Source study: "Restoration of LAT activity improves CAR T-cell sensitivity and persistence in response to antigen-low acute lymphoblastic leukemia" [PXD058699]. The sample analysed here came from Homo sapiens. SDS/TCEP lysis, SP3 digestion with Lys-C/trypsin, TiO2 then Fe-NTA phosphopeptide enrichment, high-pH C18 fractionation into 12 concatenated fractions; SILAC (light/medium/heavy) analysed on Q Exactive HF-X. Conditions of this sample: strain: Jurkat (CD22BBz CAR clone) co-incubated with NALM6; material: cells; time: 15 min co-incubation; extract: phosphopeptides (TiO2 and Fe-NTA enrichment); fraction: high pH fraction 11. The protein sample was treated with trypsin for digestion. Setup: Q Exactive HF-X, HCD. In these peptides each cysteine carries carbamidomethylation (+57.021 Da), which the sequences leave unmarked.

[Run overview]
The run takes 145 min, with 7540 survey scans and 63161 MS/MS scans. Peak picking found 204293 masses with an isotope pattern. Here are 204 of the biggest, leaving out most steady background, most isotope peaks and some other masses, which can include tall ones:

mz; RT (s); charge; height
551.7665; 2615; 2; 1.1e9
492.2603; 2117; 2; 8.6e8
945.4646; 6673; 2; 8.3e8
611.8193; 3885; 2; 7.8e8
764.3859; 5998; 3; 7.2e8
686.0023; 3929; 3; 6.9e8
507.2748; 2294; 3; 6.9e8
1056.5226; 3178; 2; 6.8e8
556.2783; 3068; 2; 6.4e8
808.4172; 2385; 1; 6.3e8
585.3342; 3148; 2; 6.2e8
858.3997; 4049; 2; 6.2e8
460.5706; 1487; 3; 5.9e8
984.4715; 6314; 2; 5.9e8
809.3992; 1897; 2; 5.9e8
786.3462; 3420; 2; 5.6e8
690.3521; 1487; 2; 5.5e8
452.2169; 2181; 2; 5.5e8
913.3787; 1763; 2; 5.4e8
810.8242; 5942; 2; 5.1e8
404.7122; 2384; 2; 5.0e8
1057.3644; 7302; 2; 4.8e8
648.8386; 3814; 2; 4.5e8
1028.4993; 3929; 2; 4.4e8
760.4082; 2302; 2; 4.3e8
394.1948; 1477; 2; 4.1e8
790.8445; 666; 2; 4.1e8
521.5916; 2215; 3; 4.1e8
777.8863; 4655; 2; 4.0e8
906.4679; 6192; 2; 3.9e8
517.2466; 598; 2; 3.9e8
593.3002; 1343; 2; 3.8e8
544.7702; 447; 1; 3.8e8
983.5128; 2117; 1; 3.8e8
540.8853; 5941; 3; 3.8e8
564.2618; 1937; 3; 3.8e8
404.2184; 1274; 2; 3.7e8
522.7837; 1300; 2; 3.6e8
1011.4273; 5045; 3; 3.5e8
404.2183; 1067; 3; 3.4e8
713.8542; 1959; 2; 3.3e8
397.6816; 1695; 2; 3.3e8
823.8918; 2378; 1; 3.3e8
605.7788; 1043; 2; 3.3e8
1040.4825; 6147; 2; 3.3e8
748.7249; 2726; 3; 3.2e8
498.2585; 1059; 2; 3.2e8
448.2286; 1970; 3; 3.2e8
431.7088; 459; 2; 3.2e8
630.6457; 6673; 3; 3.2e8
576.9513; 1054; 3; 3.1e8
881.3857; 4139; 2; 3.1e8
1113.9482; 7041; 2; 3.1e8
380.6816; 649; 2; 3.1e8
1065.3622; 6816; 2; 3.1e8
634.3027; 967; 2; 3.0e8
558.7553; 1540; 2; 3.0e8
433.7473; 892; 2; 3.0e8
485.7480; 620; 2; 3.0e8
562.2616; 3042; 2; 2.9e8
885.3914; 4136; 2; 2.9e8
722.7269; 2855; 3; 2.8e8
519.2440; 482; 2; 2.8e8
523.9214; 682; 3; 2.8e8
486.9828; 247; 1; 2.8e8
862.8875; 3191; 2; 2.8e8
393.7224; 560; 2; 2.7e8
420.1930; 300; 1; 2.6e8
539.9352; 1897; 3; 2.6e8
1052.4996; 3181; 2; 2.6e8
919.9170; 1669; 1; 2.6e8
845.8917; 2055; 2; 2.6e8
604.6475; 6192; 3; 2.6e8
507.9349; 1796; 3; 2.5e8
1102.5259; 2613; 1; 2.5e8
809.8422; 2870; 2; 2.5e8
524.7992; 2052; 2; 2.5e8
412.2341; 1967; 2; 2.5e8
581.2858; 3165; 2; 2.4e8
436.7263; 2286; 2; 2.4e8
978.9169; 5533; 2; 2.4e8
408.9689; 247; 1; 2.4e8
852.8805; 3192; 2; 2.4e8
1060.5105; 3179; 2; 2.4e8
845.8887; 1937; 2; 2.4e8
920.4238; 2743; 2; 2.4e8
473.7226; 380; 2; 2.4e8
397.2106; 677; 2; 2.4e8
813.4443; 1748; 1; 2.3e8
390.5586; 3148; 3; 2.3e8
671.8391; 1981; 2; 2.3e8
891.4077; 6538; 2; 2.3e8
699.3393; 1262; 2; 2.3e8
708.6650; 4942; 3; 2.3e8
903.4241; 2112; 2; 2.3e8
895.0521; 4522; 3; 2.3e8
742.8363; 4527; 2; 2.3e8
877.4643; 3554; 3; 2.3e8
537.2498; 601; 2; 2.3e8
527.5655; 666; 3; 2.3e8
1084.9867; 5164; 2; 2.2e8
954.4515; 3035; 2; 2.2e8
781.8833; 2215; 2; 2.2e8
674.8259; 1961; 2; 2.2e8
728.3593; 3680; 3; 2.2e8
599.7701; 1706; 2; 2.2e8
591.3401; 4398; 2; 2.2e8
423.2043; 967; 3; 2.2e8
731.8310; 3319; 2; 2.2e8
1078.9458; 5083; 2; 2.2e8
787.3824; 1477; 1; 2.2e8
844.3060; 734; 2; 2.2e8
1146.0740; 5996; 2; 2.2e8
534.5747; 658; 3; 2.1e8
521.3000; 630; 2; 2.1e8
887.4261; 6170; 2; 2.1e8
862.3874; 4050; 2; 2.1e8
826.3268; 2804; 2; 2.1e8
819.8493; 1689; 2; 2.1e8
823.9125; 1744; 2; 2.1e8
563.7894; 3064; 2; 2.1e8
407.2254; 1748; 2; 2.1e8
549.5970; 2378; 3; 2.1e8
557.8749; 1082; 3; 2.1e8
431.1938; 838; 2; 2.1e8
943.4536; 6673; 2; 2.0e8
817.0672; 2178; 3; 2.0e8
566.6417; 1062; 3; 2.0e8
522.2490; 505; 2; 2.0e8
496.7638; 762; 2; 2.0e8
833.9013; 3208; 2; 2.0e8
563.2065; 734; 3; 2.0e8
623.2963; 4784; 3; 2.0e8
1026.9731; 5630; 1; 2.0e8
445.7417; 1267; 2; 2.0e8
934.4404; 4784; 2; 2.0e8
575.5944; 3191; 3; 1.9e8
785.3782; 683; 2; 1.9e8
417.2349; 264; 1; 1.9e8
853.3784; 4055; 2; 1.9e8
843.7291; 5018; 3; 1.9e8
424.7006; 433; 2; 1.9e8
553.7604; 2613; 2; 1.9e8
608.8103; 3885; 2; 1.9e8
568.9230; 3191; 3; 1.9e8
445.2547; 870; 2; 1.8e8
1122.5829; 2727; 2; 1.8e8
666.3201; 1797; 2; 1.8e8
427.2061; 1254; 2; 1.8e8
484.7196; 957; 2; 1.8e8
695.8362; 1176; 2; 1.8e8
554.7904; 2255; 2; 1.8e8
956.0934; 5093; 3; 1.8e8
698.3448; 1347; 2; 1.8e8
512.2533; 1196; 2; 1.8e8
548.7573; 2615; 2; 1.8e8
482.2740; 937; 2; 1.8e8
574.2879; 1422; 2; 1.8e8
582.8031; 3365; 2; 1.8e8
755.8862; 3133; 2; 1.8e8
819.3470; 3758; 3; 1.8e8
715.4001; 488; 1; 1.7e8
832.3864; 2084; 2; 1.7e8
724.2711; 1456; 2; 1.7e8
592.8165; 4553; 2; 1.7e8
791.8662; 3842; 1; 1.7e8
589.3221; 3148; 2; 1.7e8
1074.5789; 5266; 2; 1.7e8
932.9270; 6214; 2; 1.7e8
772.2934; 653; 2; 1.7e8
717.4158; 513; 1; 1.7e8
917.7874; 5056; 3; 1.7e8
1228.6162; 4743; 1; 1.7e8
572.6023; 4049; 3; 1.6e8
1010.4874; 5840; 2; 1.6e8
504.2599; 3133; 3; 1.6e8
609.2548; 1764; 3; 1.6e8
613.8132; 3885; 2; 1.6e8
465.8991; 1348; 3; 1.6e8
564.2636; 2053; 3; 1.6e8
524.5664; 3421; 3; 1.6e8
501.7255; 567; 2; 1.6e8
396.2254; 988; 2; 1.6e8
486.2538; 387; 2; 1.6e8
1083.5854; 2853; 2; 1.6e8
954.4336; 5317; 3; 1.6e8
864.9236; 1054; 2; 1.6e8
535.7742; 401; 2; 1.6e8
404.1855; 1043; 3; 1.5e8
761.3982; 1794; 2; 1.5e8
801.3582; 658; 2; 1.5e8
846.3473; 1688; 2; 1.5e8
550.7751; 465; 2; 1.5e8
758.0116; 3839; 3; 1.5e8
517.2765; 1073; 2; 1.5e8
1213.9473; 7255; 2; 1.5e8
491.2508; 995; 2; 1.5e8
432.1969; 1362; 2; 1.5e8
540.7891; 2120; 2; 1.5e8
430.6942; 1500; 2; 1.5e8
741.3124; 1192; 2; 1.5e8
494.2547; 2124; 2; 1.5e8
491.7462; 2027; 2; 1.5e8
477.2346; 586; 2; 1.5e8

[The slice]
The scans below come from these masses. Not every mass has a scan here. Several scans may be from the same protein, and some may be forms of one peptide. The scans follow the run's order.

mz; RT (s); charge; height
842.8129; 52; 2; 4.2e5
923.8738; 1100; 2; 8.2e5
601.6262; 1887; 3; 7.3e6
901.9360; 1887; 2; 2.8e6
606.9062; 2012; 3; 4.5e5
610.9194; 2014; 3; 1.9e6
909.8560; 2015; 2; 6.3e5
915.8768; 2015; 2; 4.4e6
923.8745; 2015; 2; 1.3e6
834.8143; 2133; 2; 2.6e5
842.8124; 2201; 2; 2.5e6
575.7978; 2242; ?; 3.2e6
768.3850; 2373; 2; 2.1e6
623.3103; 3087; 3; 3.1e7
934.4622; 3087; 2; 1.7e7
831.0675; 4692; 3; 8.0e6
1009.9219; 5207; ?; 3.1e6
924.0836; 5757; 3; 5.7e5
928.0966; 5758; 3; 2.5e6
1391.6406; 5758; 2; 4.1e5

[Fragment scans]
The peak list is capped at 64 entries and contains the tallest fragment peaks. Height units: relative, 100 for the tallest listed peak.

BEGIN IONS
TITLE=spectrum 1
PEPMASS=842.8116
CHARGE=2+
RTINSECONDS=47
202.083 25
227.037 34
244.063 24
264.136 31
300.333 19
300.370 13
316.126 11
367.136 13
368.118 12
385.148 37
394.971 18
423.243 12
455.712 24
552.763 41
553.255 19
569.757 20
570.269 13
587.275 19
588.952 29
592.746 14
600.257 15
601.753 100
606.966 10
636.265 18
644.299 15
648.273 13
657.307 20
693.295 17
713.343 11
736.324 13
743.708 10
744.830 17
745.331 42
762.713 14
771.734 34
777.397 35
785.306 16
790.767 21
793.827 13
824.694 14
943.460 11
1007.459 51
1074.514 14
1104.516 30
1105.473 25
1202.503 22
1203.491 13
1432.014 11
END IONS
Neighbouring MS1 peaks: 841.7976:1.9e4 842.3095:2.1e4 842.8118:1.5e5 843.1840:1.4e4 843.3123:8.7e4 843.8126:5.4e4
Peak assignments:
* 423.24 = y3
* 657.31 = y5
* 1202.50 = y10
* 601.75 = y10^2+
* 202.08 = b2
* 316.13 = b3
* 553.26 = y4-NH3
* 777.40 = y7-CH4SO
* 455.71 = y8-H3PO4^2+
* 1007.46 = y9-H3PO4
* 1104.52 = y10-H3PO4
* 552.76 = y10-H3PO4^2+
* 569.76 = y10-CH4SO^2+
* 592.75 = y10-H2O^2+
* 636.27 = y11-H3PO4^2+
* 693.30 = y12-H3PO4^2+
* 385.15 = b4-H3PO4
* 793.83 = prec-H3PO4^2+
Interpretation: NSNS(ph)PPS(ph)PSSM(ox)NQR(+6) 70% / NSNS(ph)PPSPS(ph)SM(ox)NQR(+6) 25%
The doubt is over which residue is modified.
From: Interferon regulatory factor 2-binding protein 2 (IRF2BP2, Q7Z5L9)

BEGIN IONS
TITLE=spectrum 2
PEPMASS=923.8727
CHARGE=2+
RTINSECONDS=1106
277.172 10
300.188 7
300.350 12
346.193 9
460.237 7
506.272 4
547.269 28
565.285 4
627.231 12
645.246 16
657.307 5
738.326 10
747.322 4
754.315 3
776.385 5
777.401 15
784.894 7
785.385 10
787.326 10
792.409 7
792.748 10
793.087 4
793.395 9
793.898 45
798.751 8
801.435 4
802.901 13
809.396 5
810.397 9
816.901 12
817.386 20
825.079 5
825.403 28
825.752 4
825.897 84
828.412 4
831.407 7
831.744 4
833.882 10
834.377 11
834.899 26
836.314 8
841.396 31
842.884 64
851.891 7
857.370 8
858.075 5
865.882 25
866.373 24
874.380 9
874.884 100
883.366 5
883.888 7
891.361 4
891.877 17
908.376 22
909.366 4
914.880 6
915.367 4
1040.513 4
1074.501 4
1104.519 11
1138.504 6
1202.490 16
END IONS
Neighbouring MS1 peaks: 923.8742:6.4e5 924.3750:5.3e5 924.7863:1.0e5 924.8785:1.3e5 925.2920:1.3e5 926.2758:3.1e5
Peak assignments:
* 657.31 = y5
* 841.40 = y7
* 1202.49 = y10
* 277.17 = b2
* 645.25 = b5
* 777.40 = y7-CH4SO
* 1104.52 = y10-H3PO4
* 1138.50 = y10-CH4SO
* 346.19 = b3-H3PO4
* 460.24 = b4-H3PO4
* 547.27 = b5-H3PO4
* 627.23 = b5-H2O
* 908.38 = b8-H3PO4
* 874.88 = prec-H3PO4^2+
* 891.88 = prec-CH4SO^2+
* 915.37 = prec-NH3^2+
Interpretation: R(+6)NS(ph)NSPPS(ph)PSSM(ox)NQR(+6) 70% / R(+6)NSNS(ph)PPS(ph)PSSM(ox)NQR(+6) 10%
The doubt is over which residue is modified.
From: Interferon regulatory factor 2-binding protein 2 (IRF2BP2, Q7Z5L9)

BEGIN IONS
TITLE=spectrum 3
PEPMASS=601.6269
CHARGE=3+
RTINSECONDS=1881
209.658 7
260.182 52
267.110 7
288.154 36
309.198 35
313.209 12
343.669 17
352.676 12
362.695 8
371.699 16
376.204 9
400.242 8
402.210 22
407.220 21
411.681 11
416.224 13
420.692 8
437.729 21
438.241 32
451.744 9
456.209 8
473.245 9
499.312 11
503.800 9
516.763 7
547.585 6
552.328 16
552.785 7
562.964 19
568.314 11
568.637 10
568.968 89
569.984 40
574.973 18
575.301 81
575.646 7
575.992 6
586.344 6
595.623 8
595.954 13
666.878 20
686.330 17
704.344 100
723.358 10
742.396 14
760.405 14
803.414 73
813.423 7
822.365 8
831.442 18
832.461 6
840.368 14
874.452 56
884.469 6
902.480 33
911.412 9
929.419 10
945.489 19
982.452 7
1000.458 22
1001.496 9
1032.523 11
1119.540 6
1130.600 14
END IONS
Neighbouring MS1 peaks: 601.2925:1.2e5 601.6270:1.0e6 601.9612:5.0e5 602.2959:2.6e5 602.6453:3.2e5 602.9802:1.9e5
Peak assignments:
* 309.20 = y2
* 438.24 = y3
* 575.30 = y4
* 288.15 = y4^2+
* 704.34 = y5
* 352.68 = y5^2+
* 803.41 = y6
* 402.21 = y6^2+
* 874.45 = y7
* 437.73 = y7^2+
* 945.49 = y8
* 473.25 = y8^2+
* 1032.52 = y9
* 516.76 = y9^2+
* 547.59 = y15^3+
* 260.18 = b2
* 929.42 = b9
* 1000.46 = b10
* 686.33 = y5-H2O
* 343.67 = y5-H2O^2+
* 723.36 = y14-H3PO4^2+
* 313.21 = b3-H2O
* 400.24 = b4-H3PO4
* 499.31 = b5-H3PO4
* 586.34 = b6-H3PO4
* 760.41 = b8-H3PO4
* 840.37 = b8-H2O
* 420.69 = b8-H2O^2+
* 831.44 = b9-H3PO4
* 911.41 = b9-H2O
* 416.22 = b9-H3PO4^2+
* 456.21 = b9-H2O^2+
* 902.48 = b10-H3PO4
* 982.45 = b10-H2O
* 451.74 = b10-H3PO4^2+
* 1130.60 = b12-H3PO4
* 568.97 = prec-H3PO4^3+
* 595.62 = prec-H2O^3+
* 595.95 = prec-NH3^3+
* 267.11 = int. EH
Interpretation: R(+6)PAS(ph)VSSSAAVEHEQR(+6) 80% / R(+6)PASVS(ph)SSAAVEHEQR(+6) 15%
The doubt is over which residue is modified.
From: Interferon regulatory factor 2-binding protein 2 (IRF2BP2, Q7Z5L9)

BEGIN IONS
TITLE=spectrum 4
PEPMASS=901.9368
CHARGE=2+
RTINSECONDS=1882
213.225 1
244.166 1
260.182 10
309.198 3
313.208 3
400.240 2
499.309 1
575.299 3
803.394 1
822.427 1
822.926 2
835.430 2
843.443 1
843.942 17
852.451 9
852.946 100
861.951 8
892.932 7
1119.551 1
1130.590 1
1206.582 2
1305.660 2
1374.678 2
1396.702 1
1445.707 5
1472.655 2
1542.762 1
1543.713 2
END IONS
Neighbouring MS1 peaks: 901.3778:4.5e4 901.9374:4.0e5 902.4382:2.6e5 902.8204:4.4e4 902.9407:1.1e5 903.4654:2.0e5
Peak assignments:
* 309.20 = y2
* 575.30 = y4
* 1119.55 = y10
* 1206.58 = y11
* 1305.66 = y12
* 1472.66 = y13
* 260.18 = b2
* 1374.68 = y13-H3PO4
* 1445.71 = y14-H3PO4
* 1542.76 = y15-H3PO4
* 313.21 = b3-H2O
* 400.24 = b4-H3PO4
* 499.31 = b5-H3PO4
* 1130.59 = b12-H3PO4
* 1396.70 = b14-H3PO4
* 852.95 = prec-H3PO4^2+
* 892.93 = prec-H2O^2+
Interpretation: R(+6)PAS(ph)VSSSAAVEHEQR(+6) 99%
From: Interferon regulatory factor 2-binding protein 2 (IRF2BP2, Q7Z5L9)

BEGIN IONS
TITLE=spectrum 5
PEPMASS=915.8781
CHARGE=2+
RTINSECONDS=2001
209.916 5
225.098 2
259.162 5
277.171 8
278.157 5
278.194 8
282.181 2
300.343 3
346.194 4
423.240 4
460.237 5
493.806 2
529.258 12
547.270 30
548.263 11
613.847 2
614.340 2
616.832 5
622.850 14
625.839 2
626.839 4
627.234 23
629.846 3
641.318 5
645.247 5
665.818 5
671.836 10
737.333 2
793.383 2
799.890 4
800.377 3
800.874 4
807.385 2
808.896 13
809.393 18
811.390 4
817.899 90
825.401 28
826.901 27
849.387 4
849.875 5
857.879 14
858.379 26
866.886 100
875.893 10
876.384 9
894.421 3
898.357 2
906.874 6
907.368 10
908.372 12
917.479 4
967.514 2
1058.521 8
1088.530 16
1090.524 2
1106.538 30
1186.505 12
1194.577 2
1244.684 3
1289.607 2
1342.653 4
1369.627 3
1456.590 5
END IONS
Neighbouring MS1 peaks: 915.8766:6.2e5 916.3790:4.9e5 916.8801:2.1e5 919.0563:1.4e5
Peak assignments:
* 423.24 = y3
* 641.32 = y5
* 825.40 = y7
* 1186.51 = y10
* 277.17 = b2
* 645.25 = b5
* 807.39 = y7-H2O
* 894.42 = y8-H3PO4
* 1088.53 = y10-H3PO4
* 1289.61 = y12-H3PO4
* 1456.59 = y13-H3PO4
* 259.16 = b2-H2O
* 346.19 = b3-H3PO4
* 460.24 = b4-H3PO4
* 547.27 = b5-H3PO4
* 627.23 = b5-H2O
* 908.37 = b8-H3PO4
* 866.89 = prec-H3PO4^2+
* 906.87 = prec-H2O^2+
* 907.37 = prec-NH3^2+
Interpretation: R(+6)NS(ph)NSPPS(ph)PSSMNQR(+6) 98%
From: Interferon regulatory factor 2-binding protein 2 (IRF2BP2, Q7Z5L9)

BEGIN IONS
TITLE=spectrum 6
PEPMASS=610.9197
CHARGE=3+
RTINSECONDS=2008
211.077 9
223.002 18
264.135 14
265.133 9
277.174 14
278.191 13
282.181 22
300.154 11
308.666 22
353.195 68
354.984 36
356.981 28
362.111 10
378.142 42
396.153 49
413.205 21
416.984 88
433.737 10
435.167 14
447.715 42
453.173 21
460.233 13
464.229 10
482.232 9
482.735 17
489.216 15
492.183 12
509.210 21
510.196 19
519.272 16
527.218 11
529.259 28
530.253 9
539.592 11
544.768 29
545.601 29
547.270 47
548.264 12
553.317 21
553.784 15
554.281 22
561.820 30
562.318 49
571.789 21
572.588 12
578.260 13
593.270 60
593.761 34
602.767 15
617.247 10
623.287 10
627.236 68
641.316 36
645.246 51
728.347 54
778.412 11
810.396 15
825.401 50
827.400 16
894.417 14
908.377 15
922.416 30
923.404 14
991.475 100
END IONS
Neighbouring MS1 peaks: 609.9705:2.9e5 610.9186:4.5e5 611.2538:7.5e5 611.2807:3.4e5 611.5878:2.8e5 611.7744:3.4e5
Same neutral mass as scan 5, in a different charge state and at about the same time. The peaks in common include scan 5's b2, b5, y5 and y7.
Peak assignments:
* 554.28 = y4
* 641.32 = y5
* 728.35 = y6
* 825.40 = y7
* 413.21 = y7^2+
* 593.76 = y10^2+
* 277.17 = b2
* 645.25 = b5
* 894.42 = y8-H3PO4
* 447.72 = y8-H3PO4^2+
* 991.48 = y9-H3PO4
* 544.77 = y10-H3PO4^2+
* 460.23 = b4-H3PO4
* 547.27 = b5-H3PO4
* 627.24 = b5-H2O
* 908.38 = b8-H3PO4
* 578.26 = prec-H3PO4^3+
* 362.11 = int. PPS(ph)
Interpretation: R(+6)NS(ph)NSPPS(ph)PSSMNQR(+6) 90% / R(+6)NSNS(ph)PPS(ph)PSSMNQR(+6) 5%
The doubt is over which residue is modified.
From: Interferon regulatory factor 2-binding protein 2 (IRF2BP2, Q7Z5L9)

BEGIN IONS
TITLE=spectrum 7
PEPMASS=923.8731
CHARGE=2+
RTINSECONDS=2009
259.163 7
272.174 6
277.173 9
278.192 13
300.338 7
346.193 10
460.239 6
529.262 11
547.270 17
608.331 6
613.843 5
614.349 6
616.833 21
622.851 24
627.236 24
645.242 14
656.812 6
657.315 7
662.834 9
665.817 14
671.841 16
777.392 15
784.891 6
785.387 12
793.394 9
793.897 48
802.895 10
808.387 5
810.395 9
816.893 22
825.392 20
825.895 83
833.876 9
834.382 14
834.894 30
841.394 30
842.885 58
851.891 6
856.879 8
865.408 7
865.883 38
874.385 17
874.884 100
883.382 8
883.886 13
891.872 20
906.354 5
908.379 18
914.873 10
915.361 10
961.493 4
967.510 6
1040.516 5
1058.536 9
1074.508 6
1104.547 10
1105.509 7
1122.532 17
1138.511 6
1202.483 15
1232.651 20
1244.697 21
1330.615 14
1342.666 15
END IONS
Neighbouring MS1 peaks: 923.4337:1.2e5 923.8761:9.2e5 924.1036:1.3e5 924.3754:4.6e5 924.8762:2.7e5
Compared with scan 5, the neutral mass is about 15.99 Da heavier. The peaks in common include scan 5's b2 and b5. Shifted by that mass: scan 5's y5 to 657.32, y7 to 841.39, y10 to 1202.48.
Peak assignments:
* 657.32 = y5
* 841.39 = y7
* 1202.48 = y10
* 277.17 = b2
* 645.24 = b5
* 777.39 = y7-CH4SO
* 259.16 = b2-H2O
* 346.19 = b3-H3PO4
* 460.24 = b4-H3PO4
* 547.27 = b5-H3PO4
* 627.24 = b5-H2O
* 908.38 = b8-H3PO4
* 874.88 = prec-H3PO4^2+
* 891.87 = prec-CH4SO^2+
* 914.87 = prec-H2O^2+
* 915.36 = prec-NH3^2+
Interpretation: R(+6)NS(ph)NSPPS(ph)PSSM(ox)NQR(+6) 75% / R(+6)NS(ph)NS(ph)PPSPSSM(ox)NQR(+6) 10% / R(+6)NSNS(ph)PPS(ph)PSSM(ox)NQR(+6) 5%
The doubt is over which residue is modified.
From: Interferon regulatory factor 2-binding protein 2 (IRF2BP2, Q7Z5L9)

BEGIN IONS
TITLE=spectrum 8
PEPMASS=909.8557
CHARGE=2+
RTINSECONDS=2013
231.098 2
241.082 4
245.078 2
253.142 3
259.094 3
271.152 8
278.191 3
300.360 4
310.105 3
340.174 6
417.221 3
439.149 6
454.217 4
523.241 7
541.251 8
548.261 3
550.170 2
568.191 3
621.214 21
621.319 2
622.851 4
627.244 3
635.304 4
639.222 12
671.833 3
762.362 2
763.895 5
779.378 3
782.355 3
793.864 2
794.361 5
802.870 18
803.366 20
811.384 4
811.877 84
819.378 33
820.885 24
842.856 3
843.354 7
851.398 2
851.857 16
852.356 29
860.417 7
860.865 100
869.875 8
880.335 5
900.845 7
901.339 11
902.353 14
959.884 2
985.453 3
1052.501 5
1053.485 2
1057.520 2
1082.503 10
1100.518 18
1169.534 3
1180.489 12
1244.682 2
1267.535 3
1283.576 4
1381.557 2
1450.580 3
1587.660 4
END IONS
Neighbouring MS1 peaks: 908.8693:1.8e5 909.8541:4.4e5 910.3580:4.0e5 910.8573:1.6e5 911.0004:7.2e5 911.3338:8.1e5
Peak assignments:
* 417.22 = y3
* 548.26 = y4
* 819.38 = y7
* 1180.49 = y10
* 1381.56 = y12
* 271.15 = b2
* 639.22 = b5
* 985.45 = y9-H3PO4
* 1082.50 = y10-H3PO4
* 1169.53 = y11-H3PO4
* 1283.58 = y12-H3PO4
* 1450.58 = y13-H3PO4
* 253.14 = b2-H2O
* 340.17 = b3-H3PO4
* 454.22 = b4-H3PO4
* 541.25 = b5-H3PO4
* 621.21 = b5-H2O
* 902.35 = b8-H3PO4
* 860.87 = prec-H3PO4^2+
* 900.85 = prec-H2O^2+
* 901.34 = prec-NH3^2+
Interpretation: RNS(ph)NSPPS(ph)PSSMNQR 98%
From: Interferon regulatory factor 2-binding protein 2 (IRF2BP2, Q7Z5L9)

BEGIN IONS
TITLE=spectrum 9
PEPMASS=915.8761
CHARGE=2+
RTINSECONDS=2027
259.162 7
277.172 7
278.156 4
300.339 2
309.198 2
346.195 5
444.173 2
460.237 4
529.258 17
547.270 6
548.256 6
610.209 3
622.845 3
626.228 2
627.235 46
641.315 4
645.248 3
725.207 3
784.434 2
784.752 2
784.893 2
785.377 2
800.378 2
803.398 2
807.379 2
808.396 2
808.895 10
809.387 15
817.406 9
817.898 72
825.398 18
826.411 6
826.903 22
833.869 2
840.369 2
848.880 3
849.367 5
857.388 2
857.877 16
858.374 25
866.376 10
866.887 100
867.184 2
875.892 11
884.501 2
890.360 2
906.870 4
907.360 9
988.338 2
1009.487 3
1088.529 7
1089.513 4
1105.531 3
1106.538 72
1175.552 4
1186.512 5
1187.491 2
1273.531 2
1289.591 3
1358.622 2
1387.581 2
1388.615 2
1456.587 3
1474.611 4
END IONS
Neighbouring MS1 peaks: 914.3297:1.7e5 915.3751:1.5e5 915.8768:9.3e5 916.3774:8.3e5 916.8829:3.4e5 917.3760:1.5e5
The same neutral mass as scan 6, in a different charge state and at about the same time. A modification may sit on another residue here, which would move the fragments between the two sites. Recurring here: that scan's b2, y5 and y7.
Peak assignments:
* 309.20 = y2
* 641.32 = y5
* 825.40 = y7
* 1009.49 = y9
* 1106.54 = y10
* 1273.53 = y11
* 1387.58 = y12
* 277.17 = b2
* 444.17 = b3
* 725.21 = b5
* 1088.53 = y10-H2O
* 1089.51 = y10-NH3
* 1175.55 = y11-H3PO4
* 1289.59 = y12-H3PO4
* 259.16 = b2-H2O
* 346.20 = b3-H3PO4
* 460.24 = b4-H3PO4
* 627.24 = b5-H3PO4
* 988.34 = b8-H2O
* 866.89 = prec-H3PO4^2+
* 906.87 = prec-H2O^2+
* 907.36 = prec-NH3^2+
Interpretation: R(+6)NS(ph)NS(ph)PPSPSSMNQR(+6) 95%
From: Interferon regulatory factor 2-binding protein 2 (IRF2BP2, Q7Z5L9)

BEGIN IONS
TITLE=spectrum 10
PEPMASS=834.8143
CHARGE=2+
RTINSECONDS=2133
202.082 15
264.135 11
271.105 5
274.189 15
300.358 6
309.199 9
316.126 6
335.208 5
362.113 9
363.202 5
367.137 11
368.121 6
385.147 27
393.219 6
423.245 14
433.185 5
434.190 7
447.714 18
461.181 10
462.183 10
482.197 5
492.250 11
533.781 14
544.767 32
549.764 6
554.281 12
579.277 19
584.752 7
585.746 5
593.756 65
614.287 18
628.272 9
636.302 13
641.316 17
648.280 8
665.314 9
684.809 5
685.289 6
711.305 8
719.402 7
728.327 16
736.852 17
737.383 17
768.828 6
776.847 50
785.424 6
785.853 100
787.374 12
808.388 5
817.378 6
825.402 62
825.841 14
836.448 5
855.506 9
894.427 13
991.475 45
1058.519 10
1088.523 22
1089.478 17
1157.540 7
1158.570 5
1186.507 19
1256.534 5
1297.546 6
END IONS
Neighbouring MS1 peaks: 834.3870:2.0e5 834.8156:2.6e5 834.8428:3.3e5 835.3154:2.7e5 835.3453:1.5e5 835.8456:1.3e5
Relative to scan 6, this peptide measures about 162.12 Da lighter. The peaks in common include that scan's y4, y5, y7 and y10^2+.
Peak assignments:
* 309.20 = y2
* 423.25 = y3
* 554.28 = y4
* 641.32 = y5
* 825.40 = y7
* 1186.51 = y10
* 593.76 = y10^2+
* 202.08 = b2
* 316.13 = b3
* 894.43 = y8-H3PO4
* 447.71 = y8-H3PO4^2+
* 991.48 = y9-H3PO4
* 1088.52 = y10-H3PO4
* 544.77 = y10-H3PO4^2+
* 584.75 = y10-H2O^2+
* 628.27 = y11-H3PO4^2+
* 685.29 = y12-H3PO4^2+
* 385.15 = b4-H3PO4
* 482.20 = b5-H3PO4
* 362.11 = int. S(ph)PP
* 461.18 = int. SMNQ
Interpretation: NSNS(ph)PPS(ph)PSSMNQR(+6) 99%
From: Interferon regulatory factor 2-binding protein 2 (IRF2BP2, Q7Z5L9)

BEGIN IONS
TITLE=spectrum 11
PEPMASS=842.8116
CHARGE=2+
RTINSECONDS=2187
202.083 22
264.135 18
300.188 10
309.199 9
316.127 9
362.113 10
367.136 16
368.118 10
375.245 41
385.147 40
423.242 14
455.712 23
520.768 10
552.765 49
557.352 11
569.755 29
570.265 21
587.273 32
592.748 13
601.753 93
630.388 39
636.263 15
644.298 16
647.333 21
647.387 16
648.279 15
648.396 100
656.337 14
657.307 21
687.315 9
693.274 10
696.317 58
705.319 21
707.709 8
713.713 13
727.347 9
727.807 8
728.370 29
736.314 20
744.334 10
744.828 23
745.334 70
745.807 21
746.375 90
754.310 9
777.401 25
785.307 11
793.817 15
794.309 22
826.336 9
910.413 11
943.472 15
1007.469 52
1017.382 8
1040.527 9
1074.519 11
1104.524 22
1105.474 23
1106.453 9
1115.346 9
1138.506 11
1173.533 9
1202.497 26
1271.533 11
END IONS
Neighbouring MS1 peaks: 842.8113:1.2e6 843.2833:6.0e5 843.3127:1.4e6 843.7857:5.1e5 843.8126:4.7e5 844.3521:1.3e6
Compared with scan 10, the neutral mass is about 15.99 Da heavier. Shared peaks include that scan's b2, b3, y2 and y3. Shifted by that mass, divided by the ion's charge: that scan's y5 to 657.31, y10 to 1202.50, y10^2+ to 601.75.
Peak assignments:
* 309.20 = y2
* 423.24 = y3
* 657.31 = y5
* 744.33 = y6
* 1202.50 = y10
* 601.75 = y10^2+
* 202.08 = b2
* 316.13 = b3
* 1115.35 = b10
* 777.40 = y7-CH4SO
* 910.41 = y8-H3PO4
* 455.71 = y8-H3PO4^2+
* 1007.47 = y9-H3PO4
* 1104.52 = y10-H3PO4
* 1138.51 = y10-CH4SO
* 552.77 = y10-H3PO4^2+
* 569.76 = y10-CH4SO^2+
* 592.75 = y10-H2O^2+
* 1271.53 = y11-H3PO4
* 636.26 = y11-H3PO4^2+
* 693.27 = y12-H3PO4^2+
* 385.15 = b4-H3PO4
* 1017.38 = b10-H3PO4
* 793.82 = prec-H3PO4^2+
* 362.11 = int. S(ph)PP
Interpretation: NSNS(ph)PPS(ph)PSSM(ox)NQR(+6) 90% / NSNS(ph)PPSPS(ph)SM(ox)NQR(+6) 10%
The doubt is over which residue is modified.
From: Interferon regulatory factor 2-binding protein 2 (IRF2BP2, Q7Z5L9)

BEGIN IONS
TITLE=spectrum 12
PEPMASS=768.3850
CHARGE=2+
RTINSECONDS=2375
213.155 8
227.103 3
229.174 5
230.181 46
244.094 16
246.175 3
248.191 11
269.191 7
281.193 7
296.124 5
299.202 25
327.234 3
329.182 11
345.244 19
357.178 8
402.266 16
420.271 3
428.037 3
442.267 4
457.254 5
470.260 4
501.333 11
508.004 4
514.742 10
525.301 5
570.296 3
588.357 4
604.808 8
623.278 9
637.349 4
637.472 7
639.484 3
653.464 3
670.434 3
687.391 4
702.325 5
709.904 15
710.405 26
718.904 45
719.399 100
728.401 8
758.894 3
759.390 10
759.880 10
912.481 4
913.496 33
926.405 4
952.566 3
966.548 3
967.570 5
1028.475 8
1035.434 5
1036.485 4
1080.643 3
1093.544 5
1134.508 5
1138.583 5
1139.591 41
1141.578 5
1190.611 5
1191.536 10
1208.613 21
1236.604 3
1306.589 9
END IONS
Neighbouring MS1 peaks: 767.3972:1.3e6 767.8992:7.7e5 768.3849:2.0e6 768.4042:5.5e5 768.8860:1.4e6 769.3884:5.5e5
Peak assignments:
* 248.19 = y2
* 345.24 = y3
* 402.27 = y4
* 501.33 = y5
* 913.50 = y9
* 457.25 = y9^2+
* 1139.59 = y11
* 570.30 = y11^2+
* 1306.59 = y12
* 702.33 = y13^2+
* 230.18 = b2
* 623.28 = b5
* 1035.43 = b9
* 1134.51 = b10
* 1191.54 = b11
* 327.23 = y3-H2O
* 1208.61 = y12-H3PO4
* 604.81 = y12-H3PO4^2+
* 213.16 = b2-NH3
* 299.20 = b3-H3PO4
* 525.30 = b5-H3PO4
* 1093.54 = b11-H3PO4
* 1190.61 = b12-H3PO4
* 719.40 = prec-H3PO4^2+
* 759.88 = prec-NH3^2+
* 227.10 = int. PE
Interpretation: K(+4)PS(ph)PEPEGEVGPPK(+4) 99%
From: Interferon regulatory factor 2-binding protein 2 (IRF2BP2, Q7Z5L9)

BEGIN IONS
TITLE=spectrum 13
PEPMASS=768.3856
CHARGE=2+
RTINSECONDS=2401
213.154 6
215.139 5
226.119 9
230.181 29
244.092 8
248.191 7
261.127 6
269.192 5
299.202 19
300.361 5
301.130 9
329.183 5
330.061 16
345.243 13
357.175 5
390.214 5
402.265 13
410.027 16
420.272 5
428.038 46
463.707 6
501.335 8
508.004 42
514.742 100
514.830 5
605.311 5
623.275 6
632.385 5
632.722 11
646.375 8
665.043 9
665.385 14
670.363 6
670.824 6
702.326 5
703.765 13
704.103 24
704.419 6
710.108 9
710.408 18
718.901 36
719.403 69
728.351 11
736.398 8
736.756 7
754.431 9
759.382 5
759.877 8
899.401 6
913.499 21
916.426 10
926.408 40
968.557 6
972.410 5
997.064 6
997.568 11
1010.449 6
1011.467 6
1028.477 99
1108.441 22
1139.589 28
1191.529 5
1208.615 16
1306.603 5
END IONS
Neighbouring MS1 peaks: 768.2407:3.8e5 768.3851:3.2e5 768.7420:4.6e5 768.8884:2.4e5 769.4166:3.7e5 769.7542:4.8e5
Same precursor as scan 12 and at about the same time. Recurring here: that scan's y2, y3, y4, y5, y9, y11, y12 and y13^2+.
Peak assignments:
* 248.19 = y2
* 345.24 = y3
* 402.27 = y4
* 501.34 = y5
* 913.50 = y9
* 1139.59 = y11
* 1306.60 = y12
* 702.33 = y13^2+
* 230.18 = b2
* 623.28 = b5
* 1191.53 = b11
* 1208.62 = y12-H3PO4
* 213.15 = b2-NH3
* 299.20 = b3-H3PO4
* 719.40 = prec-H3PO4^2+
* 759.38 = prec-H2O^2+
* 759.88 = prec-NH3^2+
Interpretation: K(+4)PS(ph)PEPEGEVGPPK(+4) 99%
From: Interferon regulatory factor 2-binding protein 2 (IRF2BP2, Q7Z5L9)

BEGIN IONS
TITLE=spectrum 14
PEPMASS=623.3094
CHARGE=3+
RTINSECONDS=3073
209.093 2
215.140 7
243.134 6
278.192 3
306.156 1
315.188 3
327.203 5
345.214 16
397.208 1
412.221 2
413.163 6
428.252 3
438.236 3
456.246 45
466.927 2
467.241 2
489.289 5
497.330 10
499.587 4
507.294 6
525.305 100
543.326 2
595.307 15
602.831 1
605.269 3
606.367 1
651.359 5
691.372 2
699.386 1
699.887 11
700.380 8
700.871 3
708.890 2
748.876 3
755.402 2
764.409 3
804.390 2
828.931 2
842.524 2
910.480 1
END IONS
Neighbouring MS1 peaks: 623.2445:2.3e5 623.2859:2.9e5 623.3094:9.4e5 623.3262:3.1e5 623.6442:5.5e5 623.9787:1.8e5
Peak assignments:
* 278.19 = y2
* 489.29 = y4
* 748.88 = y12^2+
* 499.59 = y12^3+
* 243.13 = b2
* 602.83 = y10-H3PO4^2+
* 651.36 = y11-H3PO4^2+
* 699.89 = y12-H3PO4^2+
* 764.41 = y13-H3PO4^2+
* 804.39 = y13-H2O^2+
* 828.93 = y14-H3PO4^2+
* 215.14 = a2
Interpretation: LEEPPELNR(+6)QS(ph)PNPR(+6) 99%
From: Interferon regulatory factor 2-binding protein 2 (IRF2BP2, Q7Z5L9)

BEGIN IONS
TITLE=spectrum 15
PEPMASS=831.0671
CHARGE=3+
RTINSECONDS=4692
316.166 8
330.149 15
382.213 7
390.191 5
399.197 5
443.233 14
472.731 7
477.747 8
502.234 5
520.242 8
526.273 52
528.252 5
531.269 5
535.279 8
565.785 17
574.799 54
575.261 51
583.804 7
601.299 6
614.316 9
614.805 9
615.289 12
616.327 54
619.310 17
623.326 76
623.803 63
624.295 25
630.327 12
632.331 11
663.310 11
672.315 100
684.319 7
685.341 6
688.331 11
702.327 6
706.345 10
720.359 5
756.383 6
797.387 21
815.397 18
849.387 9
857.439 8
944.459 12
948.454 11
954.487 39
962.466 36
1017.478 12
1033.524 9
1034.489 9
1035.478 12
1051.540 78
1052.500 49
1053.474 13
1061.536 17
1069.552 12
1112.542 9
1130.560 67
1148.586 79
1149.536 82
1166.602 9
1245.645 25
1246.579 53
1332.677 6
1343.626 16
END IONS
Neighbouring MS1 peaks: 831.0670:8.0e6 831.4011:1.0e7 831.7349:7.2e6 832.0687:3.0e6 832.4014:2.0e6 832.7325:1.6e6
Peak assignments:
* 382.21 = y3
* 616.33 = y5
* 575.26 = y10^2+
* 1246.58 = y11
* 1343.63 = y12
* 672.32 = y12^2+
* 443.23 = b4
* 815.40 = b8
* 962.47 = b9
* 1061.54 = b10
* 685.34 = y6-H3PO4
* 756.38 = y7-H3PO4
* 857.44 = y8-H3PO4
* 954.49 = y9-H3PO4
* 477.75 = y9-H3PO4^2+
* 1051.54 = y10-H3PO4
* 526.27 = y10-H3PO4^2+
* 574.80 = y11-H3PO4^2+
* 1245.65 = y12-H3PO4
* 663.31 = y12-H2O^2+
* 1332.68 = y13-H3PO4
* 623.33 = b6-H2O
* 797.39 = b8-H2O
* 944.46 = b9-H2O
* 1130.56 = b11-H2O
* 330.15 = int. PMT
* 520.24 = int. PTSSF
* 528.25 = int. PMTPT
* 619.31 = int. PTSSFV
Interpretation: IPMTPTSSFVSPPPPTAS(ph)PHSNR(+6) 95%
From: Interferon regulatory factor 2-binding protein 2 (IRF2BP2, Q7Z5L9)

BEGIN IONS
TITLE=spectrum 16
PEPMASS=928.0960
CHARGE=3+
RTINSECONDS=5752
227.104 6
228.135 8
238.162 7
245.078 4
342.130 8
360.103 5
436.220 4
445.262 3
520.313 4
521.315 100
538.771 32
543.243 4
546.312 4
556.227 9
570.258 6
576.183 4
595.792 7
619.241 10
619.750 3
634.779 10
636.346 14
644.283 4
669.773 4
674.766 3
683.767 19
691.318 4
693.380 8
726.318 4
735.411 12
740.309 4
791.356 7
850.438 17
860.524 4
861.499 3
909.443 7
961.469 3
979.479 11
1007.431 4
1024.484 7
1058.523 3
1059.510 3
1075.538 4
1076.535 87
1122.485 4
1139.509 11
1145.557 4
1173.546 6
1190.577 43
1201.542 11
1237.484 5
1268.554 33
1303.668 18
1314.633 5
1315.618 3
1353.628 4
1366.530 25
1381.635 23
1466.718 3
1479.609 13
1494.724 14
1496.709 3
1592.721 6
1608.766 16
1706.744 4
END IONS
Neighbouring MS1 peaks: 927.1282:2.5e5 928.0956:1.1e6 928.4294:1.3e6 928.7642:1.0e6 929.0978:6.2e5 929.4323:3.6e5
Peak assignments:
* 238.16 = y2
* 521.32 = y5
* 636.35 = y6
* 735.41 = y7
* 850.44 = y8
* 979.48 = y9
* 1076.54 = y10
* 538.77 = y10^2+
* 1190.58 = y11
* 595.79 = y11^2+
* 1303.67 = y12
* 543.24 = b4
* 644.28 = b5
* 791.36 = b6
* 1007.43 = b8
* 1237.48 = b10
* 619.24 = b10^2+
* 1366.53 = b11
* 683.77 = b11^2+
* 1479.61 = b12
* 740.31 = b12^2+
* 1706.74 = b14
* 961.47 = y9-H2O
* 1058.52 = y10-H2O
* 1059.51 = y10-NH3
* 1173.55 = y11-NH3
* 445.26 = b4-H3PO4
* 546.31 = b5-H3PO4
* 693.38 = b6-H3PO4
* 1024.48 = b9-H3PO4
* 1139.51 = b10-H3PO4
* 570.26 = b10-H3PO4^2+
* 1268.55 = b11-H3PO4
* 634.78 = b11-H3PO4^2+
* 674.77 = b11-H2O^2+
* 1381.64 = b12-H3PO4
* 691.32 = b12-H3PO4^2+
* 1494.72 = b13-H3PO4
* 1608.77 = b14-H3PO4
* 1122.49 = b19-H2O^2+
* 227.10 = int. PE
* 228.14 = int. IN
* 245.08 = int. ED
* 342.13 = int. PED
* 360.10 = int. EDD
* 556.23 = int. PEDVD
Interpretation: NS(ph)R(+6)VTFSEDDEIINPEDVDPSVGR(+6) 98%
From: Nuclear inhibitor of protein phosphatase 1 (PPP1R8, Q12972)

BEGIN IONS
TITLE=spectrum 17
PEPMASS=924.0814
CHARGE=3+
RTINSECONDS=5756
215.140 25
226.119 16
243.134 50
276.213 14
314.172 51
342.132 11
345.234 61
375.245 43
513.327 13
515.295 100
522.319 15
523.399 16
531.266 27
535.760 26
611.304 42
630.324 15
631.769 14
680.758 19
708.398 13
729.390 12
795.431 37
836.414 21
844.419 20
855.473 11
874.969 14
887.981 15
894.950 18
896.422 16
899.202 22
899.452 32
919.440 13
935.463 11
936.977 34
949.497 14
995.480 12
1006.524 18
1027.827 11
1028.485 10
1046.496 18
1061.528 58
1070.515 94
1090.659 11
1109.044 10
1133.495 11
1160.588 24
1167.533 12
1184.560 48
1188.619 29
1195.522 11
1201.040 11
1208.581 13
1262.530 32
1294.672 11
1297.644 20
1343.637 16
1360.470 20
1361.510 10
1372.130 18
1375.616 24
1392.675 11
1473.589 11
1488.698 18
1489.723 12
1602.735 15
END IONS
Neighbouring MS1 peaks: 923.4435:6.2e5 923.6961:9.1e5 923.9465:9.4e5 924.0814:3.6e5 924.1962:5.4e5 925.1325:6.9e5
Peak assignments:
* 515.30 = y5
* 630.32 = y6
* 729.39 = y7
* 844.42 = y8
* 1070.52 = y10
* 535.76 = y10^2+
* 1184.56 = y11
* 1297.64 = y12
* 680.76 = b11^2+
* 1473.59 = b12
* 1167.53 = y11-NH3
* 1133.50 = b10-H3PO4
* 1262.53 = b11-H3PO4
* 631.77 = b11-H3PO4^2+
* 1375.62 = b12-H3PO4
* 1488.70 = b13-H3PO4
* 1602.74 = b14-H3PO4
* 342.13 = int. PED
Interpretation: NS(ph)RVTFSEDDEIINPEDVDPSVGR 40% / NSRVT(ph)FSEDDEIINPEDVDPSVGR 30% / NSRVTFS(ph)EDDEIINPEDVDPSVGR 20%
The doubt is over which residue is modified.
From: Nuclear inhibitor of protein phosphatase 1 (PPP1R8, Q12972)

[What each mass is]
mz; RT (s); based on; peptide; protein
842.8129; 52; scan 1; NSNS(ph)PPS(ph)PSSM(ox)NQR(+6) (site uncertain); IRF2BP2
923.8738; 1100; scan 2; R(+6)NS(ph)NSPPS(ph)PSSM(ox)NQR(+6) (site uncertain); IRF2BP2
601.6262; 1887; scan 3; R(+6)PAS(ph)VSSSAAVEHEQR(+6) (site uncertain); IRF2BP2
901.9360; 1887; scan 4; R(+6)PAS(ph)VSSSAAVEHEQR(+6); IRF2BP2
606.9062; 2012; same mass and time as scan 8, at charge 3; RNS(ph)NSPPS(ph)PSSMNQR; IRF2BP2
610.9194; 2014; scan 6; R(+6)NS(ph)NSPPS(ph)PSSMNQR(+6) (site uncertain); IRF2BP2
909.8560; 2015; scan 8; RNS(ph)NSPPS(ph)PSSMNQR; IRF2BP2
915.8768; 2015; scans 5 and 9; R(+6)NS(ph)NSPPS(ph)PSSMNQR(+6); IRF2BP2
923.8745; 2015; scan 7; R(+6)NS(ph)NSPPS(ph)PSSM(ox)NQR(+6) (site uncertain); IRF2BP2
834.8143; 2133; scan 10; NSNS(ph)PPS(ph)PSSMNQR(+6); IRF2BP2
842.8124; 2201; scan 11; NSNS(ph)PPS(ph)PSSM(ox)NQR(+6) (site uncertain); IRF2BP2
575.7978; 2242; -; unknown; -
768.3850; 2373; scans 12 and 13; K(+4)PS(ph)PEPEGEVGPPK(+4); IRF2BP2
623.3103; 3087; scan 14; LEEPPELNR(+6)QS(ph)PNPR(+6); IRF2BP2
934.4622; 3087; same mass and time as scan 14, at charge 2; LEEPPELNR(+6)QS(ph)PNPR(+6); IRF2BP2
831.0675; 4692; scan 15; IPMTPTSSFVSPPPPTAS(ph)PHSNR(+6); IRF2BP2
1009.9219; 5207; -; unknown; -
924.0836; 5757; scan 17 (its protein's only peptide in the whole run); NS(ph)RVTFSEDDEIINPEDVDPSVGR (site uncertain); PPP1R8 (rests on one peptide)
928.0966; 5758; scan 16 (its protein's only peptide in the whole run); NS(ph)R(+6)VTFSEDDEIINPEDVDPSVGR(+6); PPP1R8 (rests on one peptide)
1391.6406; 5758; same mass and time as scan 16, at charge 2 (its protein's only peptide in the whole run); NS(ph)R(+6)VTFSEDDEIINPEDVDPSVGR(+6); PPP1R8 (rests on one peptide)

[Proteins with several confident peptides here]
- Scans 1, 2, 3, 4, 5, 6, 7, 8, 9, 10, 11, 12, 13, 14 and 15: 6 peptides of Interferon regulatory factor 2-binding protein 2 (IRF2BP2, Q7Z5L9). These scans cover residues 165-179, 237-252, 358-371, 389-411 and 453-467 of its 587 residues.